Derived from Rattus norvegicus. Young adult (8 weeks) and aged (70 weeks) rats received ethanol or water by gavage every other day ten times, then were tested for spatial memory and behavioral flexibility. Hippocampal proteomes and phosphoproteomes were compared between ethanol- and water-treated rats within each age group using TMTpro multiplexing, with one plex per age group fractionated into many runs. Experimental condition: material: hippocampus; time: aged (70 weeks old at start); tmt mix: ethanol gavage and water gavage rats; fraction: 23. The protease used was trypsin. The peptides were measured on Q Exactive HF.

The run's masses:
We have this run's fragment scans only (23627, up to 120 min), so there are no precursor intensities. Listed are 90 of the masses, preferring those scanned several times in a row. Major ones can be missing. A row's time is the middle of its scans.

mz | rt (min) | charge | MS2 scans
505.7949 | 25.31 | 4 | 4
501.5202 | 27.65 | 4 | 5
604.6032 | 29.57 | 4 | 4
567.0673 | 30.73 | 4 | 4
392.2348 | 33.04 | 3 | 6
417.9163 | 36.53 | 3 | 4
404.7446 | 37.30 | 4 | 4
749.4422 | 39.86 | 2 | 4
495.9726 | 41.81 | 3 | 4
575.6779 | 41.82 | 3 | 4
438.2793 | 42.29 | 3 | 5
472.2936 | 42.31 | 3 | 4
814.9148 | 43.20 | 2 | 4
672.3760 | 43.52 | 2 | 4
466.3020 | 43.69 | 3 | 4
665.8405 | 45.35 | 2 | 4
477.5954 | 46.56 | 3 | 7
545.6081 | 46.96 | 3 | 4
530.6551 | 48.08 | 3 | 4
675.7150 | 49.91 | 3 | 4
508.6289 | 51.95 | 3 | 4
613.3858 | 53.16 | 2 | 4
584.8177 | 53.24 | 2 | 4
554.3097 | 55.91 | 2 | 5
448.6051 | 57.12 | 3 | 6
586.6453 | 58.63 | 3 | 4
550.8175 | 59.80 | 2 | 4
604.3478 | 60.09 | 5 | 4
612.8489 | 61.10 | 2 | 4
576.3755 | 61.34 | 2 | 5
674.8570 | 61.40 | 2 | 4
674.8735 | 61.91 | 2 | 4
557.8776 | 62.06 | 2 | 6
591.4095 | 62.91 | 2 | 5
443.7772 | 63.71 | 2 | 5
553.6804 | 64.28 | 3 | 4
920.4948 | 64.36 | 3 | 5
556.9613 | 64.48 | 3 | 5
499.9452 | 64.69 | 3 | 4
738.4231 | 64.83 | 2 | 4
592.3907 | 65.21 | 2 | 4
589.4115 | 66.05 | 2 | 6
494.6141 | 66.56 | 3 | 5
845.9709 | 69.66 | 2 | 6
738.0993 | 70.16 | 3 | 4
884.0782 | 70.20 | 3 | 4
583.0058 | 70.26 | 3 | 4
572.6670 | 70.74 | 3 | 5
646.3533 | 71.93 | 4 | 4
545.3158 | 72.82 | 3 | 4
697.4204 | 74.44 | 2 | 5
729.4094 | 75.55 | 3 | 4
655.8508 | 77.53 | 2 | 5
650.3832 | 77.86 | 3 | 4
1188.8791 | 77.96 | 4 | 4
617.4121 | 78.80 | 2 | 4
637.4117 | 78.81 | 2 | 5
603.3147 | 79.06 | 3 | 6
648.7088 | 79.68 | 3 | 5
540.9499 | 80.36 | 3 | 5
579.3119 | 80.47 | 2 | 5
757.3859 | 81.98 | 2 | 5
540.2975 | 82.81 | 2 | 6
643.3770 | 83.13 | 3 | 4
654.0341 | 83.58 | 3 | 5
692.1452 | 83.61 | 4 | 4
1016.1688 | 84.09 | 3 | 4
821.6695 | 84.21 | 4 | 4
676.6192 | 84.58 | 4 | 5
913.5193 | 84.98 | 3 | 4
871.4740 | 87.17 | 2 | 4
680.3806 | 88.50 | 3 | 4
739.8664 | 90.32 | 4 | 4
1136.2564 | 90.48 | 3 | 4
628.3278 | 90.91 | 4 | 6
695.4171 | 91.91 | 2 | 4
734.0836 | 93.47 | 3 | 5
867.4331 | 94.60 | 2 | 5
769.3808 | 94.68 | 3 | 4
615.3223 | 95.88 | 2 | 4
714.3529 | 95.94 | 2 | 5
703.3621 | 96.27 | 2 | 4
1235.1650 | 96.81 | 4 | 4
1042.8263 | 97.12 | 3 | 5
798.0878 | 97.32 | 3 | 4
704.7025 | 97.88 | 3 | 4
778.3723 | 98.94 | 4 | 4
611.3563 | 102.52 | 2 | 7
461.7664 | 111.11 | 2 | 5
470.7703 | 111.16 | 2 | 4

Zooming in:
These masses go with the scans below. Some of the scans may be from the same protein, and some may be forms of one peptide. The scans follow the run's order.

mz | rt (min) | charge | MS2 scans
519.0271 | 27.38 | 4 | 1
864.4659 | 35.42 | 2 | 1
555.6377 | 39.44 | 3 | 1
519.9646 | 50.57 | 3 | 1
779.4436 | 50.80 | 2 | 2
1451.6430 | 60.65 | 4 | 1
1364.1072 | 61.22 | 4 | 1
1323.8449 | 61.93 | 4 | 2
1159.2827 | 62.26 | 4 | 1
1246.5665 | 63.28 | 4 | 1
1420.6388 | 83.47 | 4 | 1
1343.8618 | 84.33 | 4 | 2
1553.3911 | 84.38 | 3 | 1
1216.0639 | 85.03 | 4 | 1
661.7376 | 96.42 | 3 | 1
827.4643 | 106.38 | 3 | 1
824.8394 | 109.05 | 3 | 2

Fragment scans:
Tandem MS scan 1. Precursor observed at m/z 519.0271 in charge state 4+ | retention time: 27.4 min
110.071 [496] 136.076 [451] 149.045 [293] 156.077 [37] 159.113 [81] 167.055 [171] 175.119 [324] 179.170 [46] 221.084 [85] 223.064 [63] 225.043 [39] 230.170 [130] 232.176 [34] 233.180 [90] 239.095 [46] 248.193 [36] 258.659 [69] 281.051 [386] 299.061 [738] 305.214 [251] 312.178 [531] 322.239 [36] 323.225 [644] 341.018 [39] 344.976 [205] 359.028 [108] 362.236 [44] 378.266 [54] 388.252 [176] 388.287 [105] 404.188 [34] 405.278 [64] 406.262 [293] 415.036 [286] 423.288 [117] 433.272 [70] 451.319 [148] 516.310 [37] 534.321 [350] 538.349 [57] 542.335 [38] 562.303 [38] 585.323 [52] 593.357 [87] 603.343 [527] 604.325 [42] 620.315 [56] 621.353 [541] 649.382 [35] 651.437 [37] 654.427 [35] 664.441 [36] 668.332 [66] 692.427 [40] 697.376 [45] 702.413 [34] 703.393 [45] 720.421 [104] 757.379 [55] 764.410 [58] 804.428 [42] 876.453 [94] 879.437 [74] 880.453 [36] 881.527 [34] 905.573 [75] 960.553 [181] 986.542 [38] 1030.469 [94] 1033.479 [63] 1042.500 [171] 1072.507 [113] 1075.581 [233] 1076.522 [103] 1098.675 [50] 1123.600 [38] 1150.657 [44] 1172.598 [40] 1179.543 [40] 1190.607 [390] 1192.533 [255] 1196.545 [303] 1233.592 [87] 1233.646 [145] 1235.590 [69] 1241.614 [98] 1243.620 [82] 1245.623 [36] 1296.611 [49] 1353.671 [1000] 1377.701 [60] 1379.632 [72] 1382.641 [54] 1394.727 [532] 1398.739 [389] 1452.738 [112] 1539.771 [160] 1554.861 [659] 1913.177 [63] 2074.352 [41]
Peak identities: y1 +R 175.119; y2 +H 312.178; y5 +TK[TMTpro]N[Deamidated] 960.553; y6 +D 1075.581; y7 +D 1190.607; y8 +Y 1353.671; y9 +V 1452.738; y10 +S 1539.771; b1 +[TMTpro]-T 406.262; b2 +Q 534.321; b3 +S 621.353; b4 +V 720.421; y7-H2O 1172.598; y8-H2O 2+ 668.332; b2-H2O 516.310; b3-H2O 603.343; b3-NH3 604.325; b4-H2O 702.413; b4-NH3 703.393; a1 378.266; a3 593.357; a4 692.427; internal-DTK[TMTpro] 649.382; internal-DDTK[TMTpro] 764.410; immonium H 110.071; immonium Y 136.076; whole tag 305.214
What it could be:
1. [TMTpro]-TQSVYDDTK[TMTpro]N[Deamidated]HR [98%]
From: Excitatory amino acid transporter 2 (Slc1a2, P31596)

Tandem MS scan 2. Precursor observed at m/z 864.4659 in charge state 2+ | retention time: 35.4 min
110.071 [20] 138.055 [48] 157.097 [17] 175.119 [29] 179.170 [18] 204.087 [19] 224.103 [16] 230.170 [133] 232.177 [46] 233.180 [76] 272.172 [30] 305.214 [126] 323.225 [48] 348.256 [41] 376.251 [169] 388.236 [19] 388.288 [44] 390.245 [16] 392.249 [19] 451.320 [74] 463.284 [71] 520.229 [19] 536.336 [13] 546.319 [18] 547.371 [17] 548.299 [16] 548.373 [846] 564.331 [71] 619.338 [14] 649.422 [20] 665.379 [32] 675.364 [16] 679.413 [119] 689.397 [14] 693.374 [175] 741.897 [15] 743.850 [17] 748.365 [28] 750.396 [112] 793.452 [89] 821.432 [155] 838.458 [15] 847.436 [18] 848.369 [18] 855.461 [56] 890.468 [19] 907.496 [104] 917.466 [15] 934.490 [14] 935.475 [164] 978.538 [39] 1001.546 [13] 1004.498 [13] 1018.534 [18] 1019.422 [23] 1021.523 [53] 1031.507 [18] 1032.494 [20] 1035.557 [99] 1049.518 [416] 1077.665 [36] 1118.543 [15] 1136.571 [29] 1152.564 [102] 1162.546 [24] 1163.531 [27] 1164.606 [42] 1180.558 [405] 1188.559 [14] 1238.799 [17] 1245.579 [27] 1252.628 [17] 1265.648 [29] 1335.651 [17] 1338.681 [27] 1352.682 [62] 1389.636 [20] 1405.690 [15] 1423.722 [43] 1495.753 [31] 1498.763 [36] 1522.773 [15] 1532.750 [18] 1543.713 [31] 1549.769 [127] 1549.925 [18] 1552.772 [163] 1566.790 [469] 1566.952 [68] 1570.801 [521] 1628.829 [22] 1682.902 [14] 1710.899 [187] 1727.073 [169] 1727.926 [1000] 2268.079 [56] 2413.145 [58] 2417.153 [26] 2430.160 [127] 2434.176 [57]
Peak identities: y1 +K[TMTpro] 451.320; y2 +P 548.373; y3 +M 679.413; y4 +N 793.452; y5 +N 907.496; y6 +A 978.538; y7 +G 1035.557; y8 +E 1164.606; y9 +T 1265.648; y10 +S 1352.682; b1 +[TMTpro]-A 376.251; b2 +S 463.284; b3 +T 564.331; b4 +E 693.374; b5 +G 750.396; b6 +A 821.432; b7 +N 935.475; b8 +N 1049.518; b9 +M 1180.558; y5-NH3 890.468; y7-NH3 1018.534; y10-NH3 1335.651; b3-H2O 546.319; b4-H2O 675.364; b7-H2O 917.466; b8-H2O 1031.507; b8-NH3 1032.494; b9-H2O 1162.546; b9-NH3 1163.531; a1 348.256; a3 536.336; a4 665.379; a8 1021.523; a9 1152.564; precursor-H2O 2+ 855.461; precursor 1727.926; whole tag 305.214
What it could be:
1. [TMTpro]-ASTEGANNMPK[TMTpro] [99%]
From: Excitatory amino acid transporter 2 (Slc1a2, P31596)

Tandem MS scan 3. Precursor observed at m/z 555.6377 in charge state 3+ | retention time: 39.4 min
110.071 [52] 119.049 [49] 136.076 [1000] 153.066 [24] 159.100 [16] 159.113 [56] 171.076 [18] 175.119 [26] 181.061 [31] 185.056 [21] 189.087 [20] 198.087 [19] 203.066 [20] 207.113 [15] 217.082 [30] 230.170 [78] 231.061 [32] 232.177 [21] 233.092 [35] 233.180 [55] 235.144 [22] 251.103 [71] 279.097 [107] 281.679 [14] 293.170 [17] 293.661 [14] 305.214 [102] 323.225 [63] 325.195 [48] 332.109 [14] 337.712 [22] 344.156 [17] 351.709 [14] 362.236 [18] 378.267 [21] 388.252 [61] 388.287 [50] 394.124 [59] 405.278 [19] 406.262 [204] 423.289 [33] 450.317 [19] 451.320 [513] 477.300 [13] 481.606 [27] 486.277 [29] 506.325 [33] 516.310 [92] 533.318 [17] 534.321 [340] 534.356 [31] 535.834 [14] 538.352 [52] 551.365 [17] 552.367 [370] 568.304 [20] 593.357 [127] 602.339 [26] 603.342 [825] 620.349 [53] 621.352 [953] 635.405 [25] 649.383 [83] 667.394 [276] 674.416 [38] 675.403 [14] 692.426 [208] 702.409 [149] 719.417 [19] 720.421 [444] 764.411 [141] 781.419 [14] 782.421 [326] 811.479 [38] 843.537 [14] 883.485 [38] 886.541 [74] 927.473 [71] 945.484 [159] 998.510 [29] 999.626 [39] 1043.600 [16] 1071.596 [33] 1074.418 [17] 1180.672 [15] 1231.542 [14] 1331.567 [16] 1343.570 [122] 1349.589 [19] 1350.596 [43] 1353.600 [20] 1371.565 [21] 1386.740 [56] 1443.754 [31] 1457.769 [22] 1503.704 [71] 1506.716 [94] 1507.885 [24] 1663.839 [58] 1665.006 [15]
Against scan 1, the neutral mass is about 408.19 Da lighter. The peaks in common include that scan's b1, b2, b3 and b4. Moved by the same mass: that scan's y5 to 552.367 (y2 here), y6 to 667.394 (y3 here), y7 to 782.421 (y4 here), y8 to 945.484 (y5 here).
Peak identities: y1 +K[TMTpro] 451.320; y2 +T 552.367; y3 +D 667.394; y4 +D 782.421; y5 +Y 945.484; b1 +[TMTpro]-T 406.262; b2 +Q 534.321; b3 +S 621.352; b4 +V 720.421; b5 +Y 883.485; b6 +D 998.510; y2-H2O 534.356; y3-H2O 649.383; y3-H2O 2+ 325.195; y4-H2O 764.411; y5-H2O 927.473; b2-H2O 516.310; b3-H2O 603.342; b4-H2O 702.409; a1 378.267; a2 506.325; a3 593.357; a4 692.426; internal-DT-CO 189.087; internal-DD-CO 203.066; internal-DT 217.082; internal-DD 231.061; internal-YD-CO 251.103; internal-YD 279.097; internal-DDT 332.109; internal-YDD 394.124; immonium Y 136.076; whole tag 305.214
What it could be:
1. [TMTpro]-TQSVYDDTK[TMTpro] [99%]
From: Excitatory amino acid transporter 2 (Slc1a2, P31596)

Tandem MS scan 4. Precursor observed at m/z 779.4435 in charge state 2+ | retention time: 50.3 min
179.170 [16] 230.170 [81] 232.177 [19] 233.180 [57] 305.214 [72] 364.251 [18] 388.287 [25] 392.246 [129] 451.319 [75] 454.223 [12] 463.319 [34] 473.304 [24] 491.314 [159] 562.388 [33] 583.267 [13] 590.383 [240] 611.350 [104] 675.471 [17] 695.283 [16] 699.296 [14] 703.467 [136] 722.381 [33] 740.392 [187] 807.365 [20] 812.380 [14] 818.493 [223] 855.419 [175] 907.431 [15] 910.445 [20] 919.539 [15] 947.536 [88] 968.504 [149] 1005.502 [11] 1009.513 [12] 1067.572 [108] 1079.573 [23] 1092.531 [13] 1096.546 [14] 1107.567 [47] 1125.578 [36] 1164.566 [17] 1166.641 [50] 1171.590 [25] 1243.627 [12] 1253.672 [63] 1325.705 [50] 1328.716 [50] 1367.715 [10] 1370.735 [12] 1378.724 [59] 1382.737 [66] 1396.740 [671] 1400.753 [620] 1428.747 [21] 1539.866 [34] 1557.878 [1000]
Peak identities: y1 +K[TMTpro] 451.319; y2 +C[Carbamidomethyl] 611.350; y3 +E 740.392; y4 +D 855.419; y5 +I 968.504; y6 +V 1067.572; y7 +V 1166.641; b1 +[TMTpro]-S 392.246; b2 +V 491.314; b3 +V 590.383; b4 +I 703.467; b5 +D 818.493; b6 +E 947.536; b7 +C[Carbamidomethyl] 1107.567; y3-H2O 722.381; b2-H2O 473.304; a1 364.251; a2 463.319; a3 562.388; a4 675.471; a6 919.539; a7 1079.573; precursor 1557.878; whole tag 305.214
What it could be:
1. [TMTpro]-SVVIDEC[Carbamidomethyl]K[TMTpro] [99%]
From: Excitatory amino acid transporter 2 (Slc1a2, P31596)

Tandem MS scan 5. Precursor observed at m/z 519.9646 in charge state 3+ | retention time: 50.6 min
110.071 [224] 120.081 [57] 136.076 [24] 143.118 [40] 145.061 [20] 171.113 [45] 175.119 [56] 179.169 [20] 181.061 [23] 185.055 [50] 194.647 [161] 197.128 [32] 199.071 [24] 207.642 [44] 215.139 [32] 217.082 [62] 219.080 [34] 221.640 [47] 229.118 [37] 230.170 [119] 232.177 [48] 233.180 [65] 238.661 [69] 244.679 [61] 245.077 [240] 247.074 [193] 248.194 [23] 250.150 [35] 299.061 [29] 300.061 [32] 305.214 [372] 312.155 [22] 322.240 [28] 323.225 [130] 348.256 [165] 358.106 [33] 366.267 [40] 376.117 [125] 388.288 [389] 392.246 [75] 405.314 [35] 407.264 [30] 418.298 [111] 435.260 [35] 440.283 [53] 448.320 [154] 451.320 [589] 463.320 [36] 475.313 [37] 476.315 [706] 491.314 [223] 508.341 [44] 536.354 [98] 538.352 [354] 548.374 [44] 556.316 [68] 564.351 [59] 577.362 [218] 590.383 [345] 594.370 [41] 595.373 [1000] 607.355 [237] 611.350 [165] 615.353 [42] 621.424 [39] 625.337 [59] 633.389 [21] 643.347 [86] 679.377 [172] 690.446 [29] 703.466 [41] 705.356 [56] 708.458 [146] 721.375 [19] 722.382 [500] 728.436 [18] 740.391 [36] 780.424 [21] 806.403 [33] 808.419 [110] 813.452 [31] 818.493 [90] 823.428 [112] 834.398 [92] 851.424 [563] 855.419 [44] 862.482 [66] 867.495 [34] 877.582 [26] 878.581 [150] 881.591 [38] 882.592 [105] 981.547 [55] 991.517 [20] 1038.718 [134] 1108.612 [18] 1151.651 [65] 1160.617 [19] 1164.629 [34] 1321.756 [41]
The same neutral mass as scan 4, at another charge and at about the same time. Recurring here: that scan's b2, b3, b4, b5, y1, y2, y3 and y4.
Peak identities: y1 +K[TMTpro] 451.320; y2 +C[Carbamidomethyl] 611.350; y3 +E 740.391; y4 +D 855.419; b1 +[TMTpro]-S 392.246; b2 +V 491.314; b3 +V 590.383; b4 +I 703.466; b5 +D 818.493; y3-H2O 722.382; a2 463.320; whole tag 305.214
What it could be:
1. [TMTpro]-SVVIDEC[Carbamidomethyl]K[TMTpro] [99%]
From: Excitatory amino acid transporter 2 (Slc1a2, P31596)

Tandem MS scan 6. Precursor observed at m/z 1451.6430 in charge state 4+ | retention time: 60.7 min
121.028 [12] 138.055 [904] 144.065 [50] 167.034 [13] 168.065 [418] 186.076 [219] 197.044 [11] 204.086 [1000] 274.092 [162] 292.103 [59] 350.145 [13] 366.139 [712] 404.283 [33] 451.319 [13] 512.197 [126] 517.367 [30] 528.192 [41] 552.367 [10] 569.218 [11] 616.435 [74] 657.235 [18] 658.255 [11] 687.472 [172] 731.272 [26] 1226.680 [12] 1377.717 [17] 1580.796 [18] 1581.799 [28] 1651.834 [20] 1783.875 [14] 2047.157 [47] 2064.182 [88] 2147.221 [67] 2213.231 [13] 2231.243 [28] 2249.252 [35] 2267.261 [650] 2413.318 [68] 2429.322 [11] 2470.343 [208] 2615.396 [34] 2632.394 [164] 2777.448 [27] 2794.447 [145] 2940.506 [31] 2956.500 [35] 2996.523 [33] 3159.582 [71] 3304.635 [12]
Peak identities: y1 +K[TMTpro] 451.319; y2 +T 552.367; y10 1377.717; b1 +[TMTpro]-V 404.283; b2 +L 517.367; b3 +V 616.435; b4 +A 687.472; ox HexNAc fragment 138.055; ox HexNAc fragment 144.065; ox HexNAc-2H2O 168.065; ox HexNAc-H2O 186.076; ox HexNAc 204.086; ox NeuAc-H2O 274.092; ox NeuAc 292.103; ox HexHexNAc 366.139; ox HexHexNAcFuc 512.197; ox Hex2HexNAc 528.192; ox HexHexNAcNeuAc 657.235; Y0 2064.182; Y1 2267.261; Y1+Fuc 2413.318; Y2 2470.343; Y3 2632.394; Y4 2794.447; Y5 2956.500
What it could be:
1. [TMTpro]-VLVAPPSEEANTTK[TMTpro], glycosylated (about 3738 Da of glycan, composition uncertain), taking the precursor as the M+1 isotope peak [90%]
From: Excitatory amino acid transporter 2 (Slc1a2, P31596)

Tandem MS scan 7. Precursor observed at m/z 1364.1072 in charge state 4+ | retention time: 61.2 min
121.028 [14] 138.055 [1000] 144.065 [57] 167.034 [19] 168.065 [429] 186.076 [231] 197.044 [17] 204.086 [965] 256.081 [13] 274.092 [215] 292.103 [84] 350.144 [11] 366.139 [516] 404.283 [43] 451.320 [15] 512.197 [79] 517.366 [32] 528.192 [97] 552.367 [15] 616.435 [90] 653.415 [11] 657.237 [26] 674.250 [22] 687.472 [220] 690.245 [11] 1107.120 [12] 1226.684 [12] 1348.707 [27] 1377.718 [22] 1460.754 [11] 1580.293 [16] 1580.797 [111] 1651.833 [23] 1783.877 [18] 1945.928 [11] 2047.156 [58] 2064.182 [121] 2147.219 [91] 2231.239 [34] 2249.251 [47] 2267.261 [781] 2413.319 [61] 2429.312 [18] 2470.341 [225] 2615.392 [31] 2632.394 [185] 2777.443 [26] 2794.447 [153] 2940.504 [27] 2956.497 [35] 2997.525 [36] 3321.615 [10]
Peak identities: y1 +K[TMTpro] 451.320; y2 +T 552.367; y3 +T 653.415; y10 1377.718; b1 +[TMTpro]-V 404.283; b2 +L 517.366; b3 +V 616.435; b4 +A 687.472; b9 1226.684; ox HexNAc fragment 138.055; ox HexNAc fragment 144.065; ox HexNAc-2H2O 168.065; ox HexNAc-H2O 186.076; ox HexNAc 204.086; ox NeuAc-H2O 274.092; ox NeuAc 292.103; ox HexHexNAc 366.139; ox HexHexNAcFuc 512.197; ox Hex2HexNAc 528.192; ox HexHexNAcNeuAc 657.237; Y0 2064.182; Y1 2267.261; Y1+Fuc 2413.319; Y2 2470.341; Y3 2632.394; Y4 2794.447; Y5 2956.497
What it could be:
1. [TMTpro]-VLVAPPSEEANTTK[TMTpro] carrying about 3389 Da of N-glycan of unsettled composition [90%]
From: Excitatory amino acid transporter 2 (Slc1a2, P31596)

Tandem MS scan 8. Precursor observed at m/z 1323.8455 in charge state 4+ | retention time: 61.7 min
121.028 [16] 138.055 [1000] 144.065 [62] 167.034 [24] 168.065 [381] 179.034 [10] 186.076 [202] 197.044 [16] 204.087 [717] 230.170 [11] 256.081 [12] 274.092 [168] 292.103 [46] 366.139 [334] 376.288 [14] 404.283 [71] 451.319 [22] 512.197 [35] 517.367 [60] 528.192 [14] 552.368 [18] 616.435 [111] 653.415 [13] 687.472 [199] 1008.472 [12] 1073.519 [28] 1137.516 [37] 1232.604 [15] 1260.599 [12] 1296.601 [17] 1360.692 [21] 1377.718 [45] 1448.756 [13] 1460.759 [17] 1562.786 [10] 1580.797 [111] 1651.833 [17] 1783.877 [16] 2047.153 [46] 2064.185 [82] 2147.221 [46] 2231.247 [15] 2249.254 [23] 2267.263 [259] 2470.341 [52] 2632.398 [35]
Peak identities: y1 +K[TMTpro] 451.319; y2 +T 552.368; y3 +T 653.415; y10 1377.718; y11 +A 1448.756; b1 +[TMTpro]-V 404.283; b2 +L 517.367; b3 +V 616.435; b4 +A 687.472; y10-NH3 1360.692; a1 376.288; ox HexNAc fragment 138.055; ox HexNAc fragment 144.065; ox HexNAc-2H2O 168.065; ox HexNAc-H2O 186.076; ox HexNAc 204.087; ox NeuAc-H2O 274.092; ox NeuAc 292.103; ox HexHexNAc 366.139; ox HexHexNAcFuc 512.197; ox Hex2HexNAc 528.192; Y0 2064.185; Y1 2267.263; Y2 2470.341; Y3 2632.398
What it could be:
1. [TMTpro]-VLVAPPSEEANTTK[TMTpro] with an N-glycan of about 3227 Da, composition not settled, taking the precursor as the M+1 isotope peak [90%]
From: Excitatory amino acid transporter 2 (Slc1a2, P31596)

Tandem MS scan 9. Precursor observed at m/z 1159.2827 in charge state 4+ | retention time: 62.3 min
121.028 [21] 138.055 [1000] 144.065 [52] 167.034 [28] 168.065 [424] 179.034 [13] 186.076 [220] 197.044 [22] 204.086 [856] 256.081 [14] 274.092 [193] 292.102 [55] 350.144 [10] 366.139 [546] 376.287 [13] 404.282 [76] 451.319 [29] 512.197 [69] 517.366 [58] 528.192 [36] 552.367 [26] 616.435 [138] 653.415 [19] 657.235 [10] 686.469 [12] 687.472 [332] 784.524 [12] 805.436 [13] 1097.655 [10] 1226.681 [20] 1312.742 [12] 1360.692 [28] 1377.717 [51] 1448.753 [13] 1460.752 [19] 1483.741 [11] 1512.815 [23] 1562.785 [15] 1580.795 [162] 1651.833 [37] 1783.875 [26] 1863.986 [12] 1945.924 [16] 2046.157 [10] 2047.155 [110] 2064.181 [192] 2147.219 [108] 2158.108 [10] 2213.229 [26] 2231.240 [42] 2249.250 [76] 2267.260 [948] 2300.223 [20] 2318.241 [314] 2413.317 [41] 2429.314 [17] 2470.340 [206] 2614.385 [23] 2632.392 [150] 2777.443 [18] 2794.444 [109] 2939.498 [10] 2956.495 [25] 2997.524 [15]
Peak identities: y1 +K[TMTpro] 451.319; y2 +T 552.367; y3 +T 653.415; y10 1377.717; y11 +A 1448.753; b1 +[TMTpro]-V 404.282; b2 +L 517.366; b3 +V 616.435; b4 +A 687.472; b5 +P 784.524; b8 +PSE 1097.655; b12 1512.815; y10-NH3 1360.692; a1 376.287; ox HexNAc fragment 138.055; ox HexNAc fragment 144.065; ox HexNAc-2H2O 168.065; ox HexNAc-H2O 186.076; ox HexNAc 204.086; ox NeuAc-H2O 274.092; ox NeuAc 292.102; ox HexHexNAc 366.139; ox Hex2HexNAc 528.192; ox HexHexNAcNeuAc 657.235; Y0 2064.181; Y1 2267.260; Y2 2470.340; Y3 2632.392; Y4 2794.444; Y5 2956.495
What it could be:
1. [TMTpro]-VLVAPPSEEANTTK[TMTpro], glycosylated (about 2570 Da of glycan, composition uncertain) [90%]
From: Excitatory amino acid transporter 2 (Slc1a2, P31596)

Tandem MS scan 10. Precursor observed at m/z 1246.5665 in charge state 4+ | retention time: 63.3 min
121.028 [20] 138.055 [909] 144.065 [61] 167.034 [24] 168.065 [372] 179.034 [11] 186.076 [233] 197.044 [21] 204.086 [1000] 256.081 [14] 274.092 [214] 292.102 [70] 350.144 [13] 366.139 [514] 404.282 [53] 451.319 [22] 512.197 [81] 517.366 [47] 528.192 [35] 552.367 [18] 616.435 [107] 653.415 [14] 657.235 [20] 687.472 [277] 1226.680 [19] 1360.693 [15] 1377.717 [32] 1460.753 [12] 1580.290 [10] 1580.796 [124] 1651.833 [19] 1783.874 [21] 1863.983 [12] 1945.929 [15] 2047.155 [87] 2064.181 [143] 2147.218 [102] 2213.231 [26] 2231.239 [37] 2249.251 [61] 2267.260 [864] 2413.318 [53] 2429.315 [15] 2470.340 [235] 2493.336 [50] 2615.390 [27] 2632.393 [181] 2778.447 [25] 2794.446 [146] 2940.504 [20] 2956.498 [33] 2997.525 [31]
Peak identities: y1 +K[TMTpro] 451.319; y2 +T 552.367; y3 +T 653.415; y10 1377.717; b1 +[TMTpro]-V 404.282; b2 +L 517.366; b3 +V 616.435; b4 +A 687.472; y10-NH3 1360.693; ox HexNAc fragment 138.055; ox HexNAc fragment 144.065; ox HexNAc-2H2O 168.065; ox HexNAc-H2O 186.076; ox HexNAc 204.086; ox NeuAc-H2O 274.092; ox NeuAc 292.102; ox HexHexNAc 366.139; ox HexHexNAcFuc 512.197; ox Hex2HexNAc 528.192; ox HexHexNAcNeuAc 657.235; Y0 2064.181; Y1 2267.260; Y1+Fuc 2413.318; Y2 2470.340; Y3 2632.393; Y4 2794.446; Y5 2956.498
What it could be:
1. [TMTpro]-VLVAPPSEEAN[Glycan:HexNAc6Hex6Fuc1NeuAc2]TTK[TMTpro] [90%]
From: Excitatory amino acid transporter 2 (Slc1a2, P31596)

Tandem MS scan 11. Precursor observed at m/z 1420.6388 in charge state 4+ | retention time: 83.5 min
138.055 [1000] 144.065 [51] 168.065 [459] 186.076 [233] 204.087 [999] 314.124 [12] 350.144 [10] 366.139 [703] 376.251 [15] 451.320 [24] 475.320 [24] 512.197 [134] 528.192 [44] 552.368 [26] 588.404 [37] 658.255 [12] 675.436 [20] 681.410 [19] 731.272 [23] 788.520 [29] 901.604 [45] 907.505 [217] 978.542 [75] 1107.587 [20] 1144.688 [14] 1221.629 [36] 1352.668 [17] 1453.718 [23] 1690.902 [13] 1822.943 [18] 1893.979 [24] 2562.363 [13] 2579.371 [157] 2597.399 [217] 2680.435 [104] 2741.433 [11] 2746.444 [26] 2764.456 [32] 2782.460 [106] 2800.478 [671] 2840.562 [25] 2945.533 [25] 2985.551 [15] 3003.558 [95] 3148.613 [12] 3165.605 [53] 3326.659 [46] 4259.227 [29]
Peak identities: y1 +K[TMTpro] 451.320; y2 +T 552.368; y3 +E 681.410; y5 +PE 907.505; y6 +A 978.542; y7 +E 1107.587; y8 +N 1221.629; y9 +M 1352.668; y10 +T 1453.718; b1 +[TMTpro]-A 376.251; b2 +V 475.320; b3 +I 588.404; b4 +S 675.436; b5 +L 788.520; b6 +L 901.604; b8 +NE 1144.688; b13 1690.902; ox HexNAc fragment 138.055; ox HexNAc fragment 144.065; ox HexNAc-2H2O 168.065; ox HexNAc-H2O 186.076; ox HexNAc 204.087; ox HexHexNAc 366.139; ox HexHexNAcFuc 512.197; ox Hex2HexNAc 528.192; Y0 2597.399; Y1 2800.478; Y2 3003.558; Y3 3165.605
What it could be:
1. [TMTpro]-AVISLLNETMNEAPEETK[TMTpro], glycosylated (about 3082 Da of glycan, composition uncertain) [90%]
From: Excitatory amino acid transporter 2 (Slc1a2, P31596)

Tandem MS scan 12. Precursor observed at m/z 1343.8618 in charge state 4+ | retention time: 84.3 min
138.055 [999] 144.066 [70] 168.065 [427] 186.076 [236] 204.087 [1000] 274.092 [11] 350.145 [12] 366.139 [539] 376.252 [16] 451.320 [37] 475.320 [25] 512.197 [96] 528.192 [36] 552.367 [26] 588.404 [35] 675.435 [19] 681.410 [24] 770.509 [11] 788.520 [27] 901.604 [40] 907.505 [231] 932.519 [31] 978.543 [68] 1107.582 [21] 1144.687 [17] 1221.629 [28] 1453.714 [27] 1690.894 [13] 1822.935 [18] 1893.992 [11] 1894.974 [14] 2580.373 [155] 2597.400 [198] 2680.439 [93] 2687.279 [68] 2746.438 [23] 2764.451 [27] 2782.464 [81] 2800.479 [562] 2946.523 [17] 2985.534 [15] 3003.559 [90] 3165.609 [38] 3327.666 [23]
Peak identities: y1 +K[TMTpro] 451.320; y2 +T 552.367; y3 +E 681.410; y5 +PE 907.505; y6 +A 978.543; y7 +E 1107.582; y8 +N 1221.629; y10 +TM 1453.714; b1 +[TMTpro]-A 376.252; b2 +V 475.320; b3 +I 588.404; b4 +S 675.435; b5 +L 788.520; b6 +L 901.604; b8 +NE 1144.687; b13 1690.894; b5-H2O 770.509; ox HexNAc fragment 138.055; ox HexNAc fragment 144.066; ox HexNAc-2H2O 168.065; ox HexNAc-H2O 186.076; ox HexNAc 204.087; ox NeuAc-H2O 274.092; ox HexHexNAc 366.139; ox HexHexNAcFuc 512.197; ox Hex2HexNAc 528.192; Y0 2597.400; Y1 2800.479; Y1+Fuc 2946.523; Y2 3003.559; Y3 3165.609; Y4 3327.666
What it could be:
1. [TMTpro]-AVISLLNETMNEAPEETK[TMTpro], glycosylated (about 2774 Da of glycan, composition uncertain), taking the precursor as the M+1 isotope peak [90%]
From: Excitatory amino acid transporter 2 (Slc1a2, P31596)

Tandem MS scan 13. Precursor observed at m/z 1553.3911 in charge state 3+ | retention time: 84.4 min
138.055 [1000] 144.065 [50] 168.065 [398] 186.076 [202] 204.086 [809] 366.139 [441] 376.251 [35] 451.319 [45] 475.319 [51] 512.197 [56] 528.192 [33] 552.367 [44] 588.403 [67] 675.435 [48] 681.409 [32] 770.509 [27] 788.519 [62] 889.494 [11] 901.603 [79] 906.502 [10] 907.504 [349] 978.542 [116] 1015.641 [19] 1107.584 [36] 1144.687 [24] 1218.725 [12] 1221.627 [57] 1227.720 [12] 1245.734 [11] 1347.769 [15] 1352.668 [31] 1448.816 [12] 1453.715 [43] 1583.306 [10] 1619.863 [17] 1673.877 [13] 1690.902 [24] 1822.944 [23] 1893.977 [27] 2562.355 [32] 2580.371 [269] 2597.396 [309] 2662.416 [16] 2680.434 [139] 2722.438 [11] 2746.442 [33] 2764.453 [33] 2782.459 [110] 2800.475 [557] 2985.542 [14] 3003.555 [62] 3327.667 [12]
Peak identities: y1 +K[TMTpro] 451.319; y2 +T 552.367; y3 +E 681.409; y5 +PE 907.504; y6 +A 978.542; y7 +E 1107.584; y8 +N 1221.627; y9 +M 1352.668; y10 +T 1453.715; b1 +[TMTpro]-A 376.251; b2 +V 475.319; b3 +I 588.403; b4 +S 675.435; b5 +L 788.519; b6 +L 901.603; b7 +N 1015.641; b8 +E 1144.687; b9 +T 1245.734; b12 +MNE 1619.863; b13 +A 1690.902; y5-H2O 889.494; b5-H2O 770.509; b9-H2O 1227.720; b13-NH3 1673.877; ox HexNAc fragment 138.055; ox HexNAc fragment 144.065; ox HexNAc-2H2O 168.065; ox HexNAc-H2O 186.076; ox HexNAc 204.086; ox HexHexNAc 366.139; ox HexHexNAcFuc 512.197; ox Hex2HexNAc 528.192; Y3 2+ 1583.306; Y0 2597.396; Y1 2800.475; Y2 3003.555; Y4 3327.667
What it could be:
1. [TMTpro]-AVISLLNETMNEAPEETK[TMTpro], glycosylated (about 2061 Da of glycan, composition uncertain) [90%]
From: Excitatory amino acid transporter 2 (Slc1a2, P31596)

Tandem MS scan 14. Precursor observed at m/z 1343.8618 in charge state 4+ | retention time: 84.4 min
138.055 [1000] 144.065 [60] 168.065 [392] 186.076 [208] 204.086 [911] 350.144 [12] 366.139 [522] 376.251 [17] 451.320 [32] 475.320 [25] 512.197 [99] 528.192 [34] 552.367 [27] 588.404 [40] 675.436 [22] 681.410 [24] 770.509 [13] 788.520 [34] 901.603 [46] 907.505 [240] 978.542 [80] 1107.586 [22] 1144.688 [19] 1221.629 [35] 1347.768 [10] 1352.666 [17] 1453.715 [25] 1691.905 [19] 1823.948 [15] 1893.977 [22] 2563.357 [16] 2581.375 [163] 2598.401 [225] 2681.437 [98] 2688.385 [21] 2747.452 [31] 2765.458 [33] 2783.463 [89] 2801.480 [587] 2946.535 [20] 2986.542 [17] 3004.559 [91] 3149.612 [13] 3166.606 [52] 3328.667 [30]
Peak identities: y1 +K[TMTpro] 451.320; y2 +T 552.367; y3 +E 681.410; y5 +PE 907.505; y6 +A 978.542; y7 +E 1107.586; y8 +N 1221.629; y9 +M 1352.666; y10 +T 1453.715; b1 +[TMTpro]-A 376.251; b2 +V 475.320; b3 +I 588.404; b4 +S 675.436; b5 +L 788.520; b6 +L 901.603; b8 +NE 1144.688; b5-H2O 770.509; ox HexNAc fragment 138.055; ox HexNAc fragment 144.065; ox HexNAc-2H2O 168.065; ox HexNAc-H2O 186.076; ox HexNAc 204.086; ox HexHexNAc 366.139; ox HexHexNAcFuc 512.197; ox Hex2HexNAc 528.192; Y1+Fuc 2946.535; Y2+Fuc 3149.612
What it could be:
1. [TMTpro]-AVISLLNETMNEAPEETK[TMTpro] carrying about 2774 Da of N-glycan of unsettled composition, taking the precursor as the M+1 isotope peak [90%]
From: Excitatory amino acid transporter 2 (Slc1a2, P31596)

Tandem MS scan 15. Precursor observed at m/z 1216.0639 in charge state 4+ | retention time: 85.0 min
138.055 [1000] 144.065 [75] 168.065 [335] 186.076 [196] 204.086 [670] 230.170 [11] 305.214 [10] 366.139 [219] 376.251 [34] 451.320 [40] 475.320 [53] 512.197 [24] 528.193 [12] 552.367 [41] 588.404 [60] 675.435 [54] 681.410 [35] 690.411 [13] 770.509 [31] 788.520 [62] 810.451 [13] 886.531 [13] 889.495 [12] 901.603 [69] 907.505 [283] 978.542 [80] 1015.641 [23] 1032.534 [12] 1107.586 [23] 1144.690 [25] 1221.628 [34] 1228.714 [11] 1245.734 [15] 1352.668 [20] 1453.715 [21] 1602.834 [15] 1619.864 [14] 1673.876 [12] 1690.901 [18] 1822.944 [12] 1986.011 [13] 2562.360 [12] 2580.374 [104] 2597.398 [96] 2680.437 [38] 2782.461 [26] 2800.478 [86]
Peak identities: y1 +K[TMTpro] 451.320; y2 +T 552.367; y3 +E 681.410; y4 +E 810.451; y5 +P 907.505; y6 +A 978.542; y7 +E 1107.586; y8 +N 1221.628; y9 +M 1352.668; y10 +T 1453.715; b1 +[TMTpro]-A 376.251; b2 +V 475.320; b3 +I 588.404; b4 +S 675.435; b5 +L 788.520; b6 +L 901.603; b7 +N 1015.641; b8 +E 1144.690; b9 +T 1245.734; b12 +MNE 1619.864; b13 +A 1690.901; y5-H2O 889.495; b5-H2O 770.509; b9-NH3 1228.714; b12-NH3 1602.834; b13-NH3 1673.876; ox HexNAc fragment 138.055; ox HexNAc fragment 144.065; ox HexNAc-2H2O 168.065; ox HexNAc-H2O 186.076; ox HexNAc 204.086; ox HexHexNAc 366.139; ox HexHexNAcFuc 512.197; ox Hex2HexNAc 528.193; Y0 2597.398; Y1 2800.478; whole tag 305.214
What it could be:
1. [TMTpro]-AVISLLNETMNEAPEETK[TMTpro], glycosylated (about 2264 Da of glycan, composition uncertain) [90%]
From: Excitatory amino acid transporter 2 (Slc1a2, P31596)

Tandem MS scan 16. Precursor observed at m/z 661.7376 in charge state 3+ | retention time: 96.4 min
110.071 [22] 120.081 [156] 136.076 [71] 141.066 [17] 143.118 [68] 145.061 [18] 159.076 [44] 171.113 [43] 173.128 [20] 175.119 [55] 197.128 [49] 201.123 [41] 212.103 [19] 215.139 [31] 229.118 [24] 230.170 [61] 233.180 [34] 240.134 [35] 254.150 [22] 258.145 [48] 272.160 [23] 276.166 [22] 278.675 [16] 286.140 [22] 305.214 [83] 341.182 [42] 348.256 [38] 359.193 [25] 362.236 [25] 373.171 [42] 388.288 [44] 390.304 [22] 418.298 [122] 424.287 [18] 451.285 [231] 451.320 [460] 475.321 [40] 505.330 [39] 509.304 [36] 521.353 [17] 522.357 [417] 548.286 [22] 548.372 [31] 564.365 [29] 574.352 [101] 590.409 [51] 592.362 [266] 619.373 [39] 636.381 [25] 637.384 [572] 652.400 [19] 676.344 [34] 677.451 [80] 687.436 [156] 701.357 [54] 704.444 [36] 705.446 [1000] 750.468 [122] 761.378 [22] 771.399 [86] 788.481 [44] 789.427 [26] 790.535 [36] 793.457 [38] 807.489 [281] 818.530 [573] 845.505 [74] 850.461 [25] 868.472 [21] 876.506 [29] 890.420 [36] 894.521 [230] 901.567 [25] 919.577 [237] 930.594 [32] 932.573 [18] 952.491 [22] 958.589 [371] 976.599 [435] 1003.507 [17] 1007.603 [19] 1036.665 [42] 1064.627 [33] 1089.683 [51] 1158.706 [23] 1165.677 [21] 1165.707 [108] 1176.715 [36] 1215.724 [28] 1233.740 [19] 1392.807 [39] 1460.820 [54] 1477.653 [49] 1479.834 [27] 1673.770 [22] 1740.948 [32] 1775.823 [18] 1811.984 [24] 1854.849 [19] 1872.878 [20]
Peak identities: y1 +K[TMTpro] 451.320; y2 +A 522.357; y3 +D 637.384; y4 +L 750.468; y5 +G 807.489; y6 +S 894.521; y7 +L 1007.603; y8 +G 1064.627; y9 +T 1165.677; b1 +[TMTpro]-I 418.298; b2 +S 505.330; b3 +S 592.362; b4 +L 705.446; b5 +I 818.530; b6 +T 919.577; b7 +G 976.599; b8 +L 1089.683; b9 +S 1176.715; b10 +G 1233.740; y3-H2O 619.373; y6-H2O 876.506; b3-H2O 574.352; b4-H2O 687.436; b6-H2O 901.567; b7-H2O 958.589; b9-H2O 1158.706; b10-H2O 1215.724; a1 390.304; a3 564.365; a4 677.451; a5 790.535; internal-TG-H2O 141.066; internal-GL-CO 143.118; internal-SG 145.061; internal-TG 159.076; internal-GL 171.113; internal-SL-CO 173.128; internal-IT-H2O 197.128; internal-SL 201.123; internal-IT 215.139; internal-LD 229.118; internal-GLS-H2O 240.134; internal-ITG-H2O 254.150; internal-GLS 258.145; internal-ITG 272.160; internal-GLD 286.140; internal-TGLS 359.193; internal-SGLD 373.171; whole tag 305.214
What it could be:
1. [TMTpro]-ISSLITGLSGLDAK[TMTpro] [99%]
From: Excitatory amino acid transporter 2 (Slc1a2, P31596)

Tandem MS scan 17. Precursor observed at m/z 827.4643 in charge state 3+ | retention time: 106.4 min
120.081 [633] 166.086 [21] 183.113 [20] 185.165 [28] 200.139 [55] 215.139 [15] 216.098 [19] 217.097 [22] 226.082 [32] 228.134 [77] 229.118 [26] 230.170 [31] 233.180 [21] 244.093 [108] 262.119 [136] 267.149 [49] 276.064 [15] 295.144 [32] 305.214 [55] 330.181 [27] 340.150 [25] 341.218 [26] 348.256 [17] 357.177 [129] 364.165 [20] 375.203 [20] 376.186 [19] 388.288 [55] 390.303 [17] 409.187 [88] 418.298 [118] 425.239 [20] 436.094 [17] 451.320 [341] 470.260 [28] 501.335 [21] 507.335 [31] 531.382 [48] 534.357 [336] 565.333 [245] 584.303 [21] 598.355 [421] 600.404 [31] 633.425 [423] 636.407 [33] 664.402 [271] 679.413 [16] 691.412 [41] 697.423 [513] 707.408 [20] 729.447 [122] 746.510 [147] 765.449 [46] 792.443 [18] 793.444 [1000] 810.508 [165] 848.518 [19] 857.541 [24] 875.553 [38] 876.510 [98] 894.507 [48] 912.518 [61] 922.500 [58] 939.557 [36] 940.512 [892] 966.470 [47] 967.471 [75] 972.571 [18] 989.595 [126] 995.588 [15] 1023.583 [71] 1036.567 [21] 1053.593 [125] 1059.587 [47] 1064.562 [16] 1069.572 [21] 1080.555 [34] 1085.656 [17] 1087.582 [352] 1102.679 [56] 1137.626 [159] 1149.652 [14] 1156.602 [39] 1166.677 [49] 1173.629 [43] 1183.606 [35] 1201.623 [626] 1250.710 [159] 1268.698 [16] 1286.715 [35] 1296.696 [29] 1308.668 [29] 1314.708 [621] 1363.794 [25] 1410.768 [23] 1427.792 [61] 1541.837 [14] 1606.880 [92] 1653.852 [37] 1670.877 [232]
Peak identities: y1 +K[TMTpro] 451.320; y2 +M[Oxidation] 598.355; y3 +V 697.423; y4 +I 810.508; y5 +E 939.557; y6 +N 1053.593; y7 +L 1166.677; b1 +[TMTpro]-L 418.298; b2 +M[Oxidation] 565.333; b3 +V 664.402; b4 +E 793.444; b5 +F 940.512; b6 +F 1087.582; b7 +N 1201.623; b8 +I 1314.708; b9 +L 1427.792; b10 +N 1541.837; b11 +E 1670.877; y2-CH4SO 534.357; y3-CH4SO 633.425; y3-H2O 679.413; y4-CH4SO 746.510; y5-CH4SO 875.553; y6-CH4SO 989.595; y6-NH3 1036.567; y7-CH4SO 1102.679; y7-NH3 1149.652; b2-CH4SO 501.335; b3-CH4SO 600.404; b4-CH4SO 729.447; b5-CH4SO 876.510; b5-H2O 922.500; b6-CH4SO 1023.583; b6-H2O 1069.572; b7-CH4SO 1137.626; b7-H2O 1183.606; b8-CH4SO 1250.710; b8-H2O 1296.696; b9-CH4SO 1363.794; b9-NH3 1410.768; b11-CH4SO 1606.880; b11-NH3 1653.852; a1 390.303; a3 636.407; a4 765.449; a5 912.518; a6 1059.587; a7 1173.629; a8 1286.715; internal-NI-CO 200.139; internal-NE-CO 216.098; internal-NE-H2O 226.082; internal-NI 228.134; internal-VE 229.118; internal-NE 244.093; internal-FN 262.119; internal-FF-CO 267.149; internal-FF 295.144; internal-NIL 341.218; internal-LNE 357.177; internal-FNI 375.203; internal-VEF 376.186; internal-FFN 409.187; internal-ILNE 470.260; immonium F 120.081; whole tag 305.214
What it could be:
1. [TMTpro]-LM[Oxidation]VEFFNILNEIVM[Oxidation]K[TMTpro] [99%]
From: Excitatory amino acid transporter 2 (Slc1a2, P31596)

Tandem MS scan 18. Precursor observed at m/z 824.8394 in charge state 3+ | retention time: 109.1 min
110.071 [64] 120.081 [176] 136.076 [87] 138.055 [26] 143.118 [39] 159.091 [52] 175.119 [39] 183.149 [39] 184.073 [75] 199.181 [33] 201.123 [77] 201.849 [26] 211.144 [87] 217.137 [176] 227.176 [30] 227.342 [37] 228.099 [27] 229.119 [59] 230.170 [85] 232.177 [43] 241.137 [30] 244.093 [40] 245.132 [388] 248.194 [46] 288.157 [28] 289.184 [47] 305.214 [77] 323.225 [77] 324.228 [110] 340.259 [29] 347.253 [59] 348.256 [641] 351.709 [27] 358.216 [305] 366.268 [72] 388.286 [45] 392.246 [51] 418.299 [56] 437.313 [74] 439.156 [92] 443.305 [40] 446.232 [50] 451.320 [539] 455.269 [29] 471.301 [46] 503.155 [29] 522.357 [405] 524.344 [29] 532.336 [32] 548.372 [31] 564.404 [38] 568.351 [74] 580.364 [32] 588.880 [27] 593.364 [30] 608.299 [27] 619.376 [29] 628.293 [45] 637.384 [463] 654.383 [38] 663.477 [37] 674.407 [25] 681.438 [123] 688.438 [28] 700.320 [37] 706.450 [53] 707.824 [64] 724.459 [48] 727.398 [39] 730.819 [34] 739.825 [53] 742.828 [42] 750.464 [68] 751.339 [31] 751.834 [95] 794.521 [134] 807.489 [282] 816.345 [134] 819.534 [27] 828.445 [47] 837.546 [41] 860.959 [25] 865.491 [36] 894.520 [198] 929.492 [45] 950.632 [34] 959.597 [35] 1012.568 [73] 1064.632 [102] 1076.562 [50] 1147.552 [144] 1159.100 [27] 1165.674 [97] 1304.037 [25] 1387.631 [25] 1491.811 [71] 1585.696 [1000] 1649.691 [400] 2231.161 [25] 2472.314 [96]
Relative to scan 16, the neutral mass is about 489.31 Da heavier. Shared peaks include that scan's y1, y2, y3, y4, y5, y6, y8 and y9.
Peak identities: y1 +K[TMTpro] 451.320; y2 +A 522.357; y3 +D 637.384; y4 +L 750.464; y5 +G 807.489; y6 +S 894.520; y8 +GL 1064.632; y9 +T 1165.674; b2 +ML 245.132; b3 +I 358.216; b4 +L 471.301; b5 +P 568.351; b6 +L 681.438; b7 +I 794.521; y3-H2O 619.376; a2 217.137; a4 443.305; internal-ISS 288.157; internal-ILP 324.228; internal-LIL 340.259; internal-LILP 437.313; internal-PLIIS 524.344; whole tag 305.214
What it could be:
1. MLILPLIISSLITGLSGLDAK[TMTpro] [99%]
From: Excitatory amino acid transporter 2 (Slc1a2, P31596)

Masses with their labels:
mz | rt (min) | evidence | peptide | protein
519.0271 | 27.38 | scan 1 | [TMTpro]-TQSVYDDTK[TMTpro]N[Deamidated]HR | Slc1a2
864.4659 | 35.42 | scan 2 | [TMTpro]-ASTEGANNMPK[TMTpro] | Slc1a2
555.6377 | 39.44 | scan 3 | [TMTpro]-TQSVYDDTK[TMTpro] | Slc1a2
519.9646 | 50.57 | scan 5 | [TMTpro]-SVVIDEC[Carbamidomethyl]K[TMTpro] | Slc1a2
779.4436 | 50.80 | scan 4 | [TMTpro]-SVVIDEC[Carbamidomethyl]K[TMTpro] | Slc1a2
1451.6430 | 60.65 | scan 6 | [TMTpro]-VLVAPPSEEANTTK[TMTpro] plus an N-glycan near 3738 Da; its composition is open, taking the precursor as the M+1 isotope peak | Slc1a2
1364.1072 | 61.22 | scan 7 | [TMTpro]-VLVAPPSEEANTTK[TMTpro] carrying about 3389 Da of N-glycan of unsettled composition | Slc1a2
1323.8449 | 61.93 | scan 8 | [TMTpro]-VLVAPPSEEANTTK[TMTpro] plus an N-glycan near 3227 Da; its composition is open, taking the precursor as the M+1 isotope peak | Slc1a2
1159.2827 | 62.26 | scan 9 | [TMTpro]-VLVAPPSEEANTTK[TMTpro] plus an N-glycan near 2570 Da; its composition is open | Slc1a2
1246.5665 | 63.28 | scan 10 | [TMTpro]-VLVAPPSEEAN[Glycan:HexNAc6Hex6Fuc1NeuAc2]TTK[TMTpro] | Slc1a2
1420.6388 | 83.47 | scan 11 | [TMTpro]-AVISLLNETMNEAPEETK[TMTpro] plus an N-glycan near 3082 Da; its composition is open | Slc1a2
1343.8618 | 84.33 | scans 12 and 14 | [TMTpro]-AVISLLNETMNEAPEETK[TMTpro] plus an N-glycan near 2774 Da; its composition is open, taking the precursor as the M+1 isotope peak | Slc1a2
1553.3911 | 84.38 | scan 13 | [TMTpro]-AVISLLNETMNEAPEETK[TMTpro] with an N-glycan of about 2061 Da, composition not settled | Slc1a2
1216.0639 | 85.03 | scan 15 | [TMTpro]-AVISLLNETMNEAPEETK[TMTpro], glycosylated (about 2264 Da of glycan, composition uncertain) | Slc1a2
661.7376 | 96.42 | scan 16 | [TMTpro]-ISSLITGLSGLDAK[TMTpro] | Slc1a2
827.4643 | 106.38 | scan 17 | [TMTpro]-LM[Oxidation]VEFFNILNEIVM[Oxidation]K[TMTpro] | Slc1a2
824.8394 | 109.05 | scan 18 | MLILPLIISSLITGLSGLDAK[TMTpro] | Slc1a2

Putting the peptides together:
- Scans 1, 2, 3, 4, 5, 6, 7, 8, 9, 10, 11, 12, 13, 14, 15, 16, 17 and 18: 9 peptides of Excitatory amino acid transporter 2 (Slc1a2, P31596). These scans cover residues 2-12, 91-111, 195-226, 264-278, 518-529 and 543-550 of its 573 residues.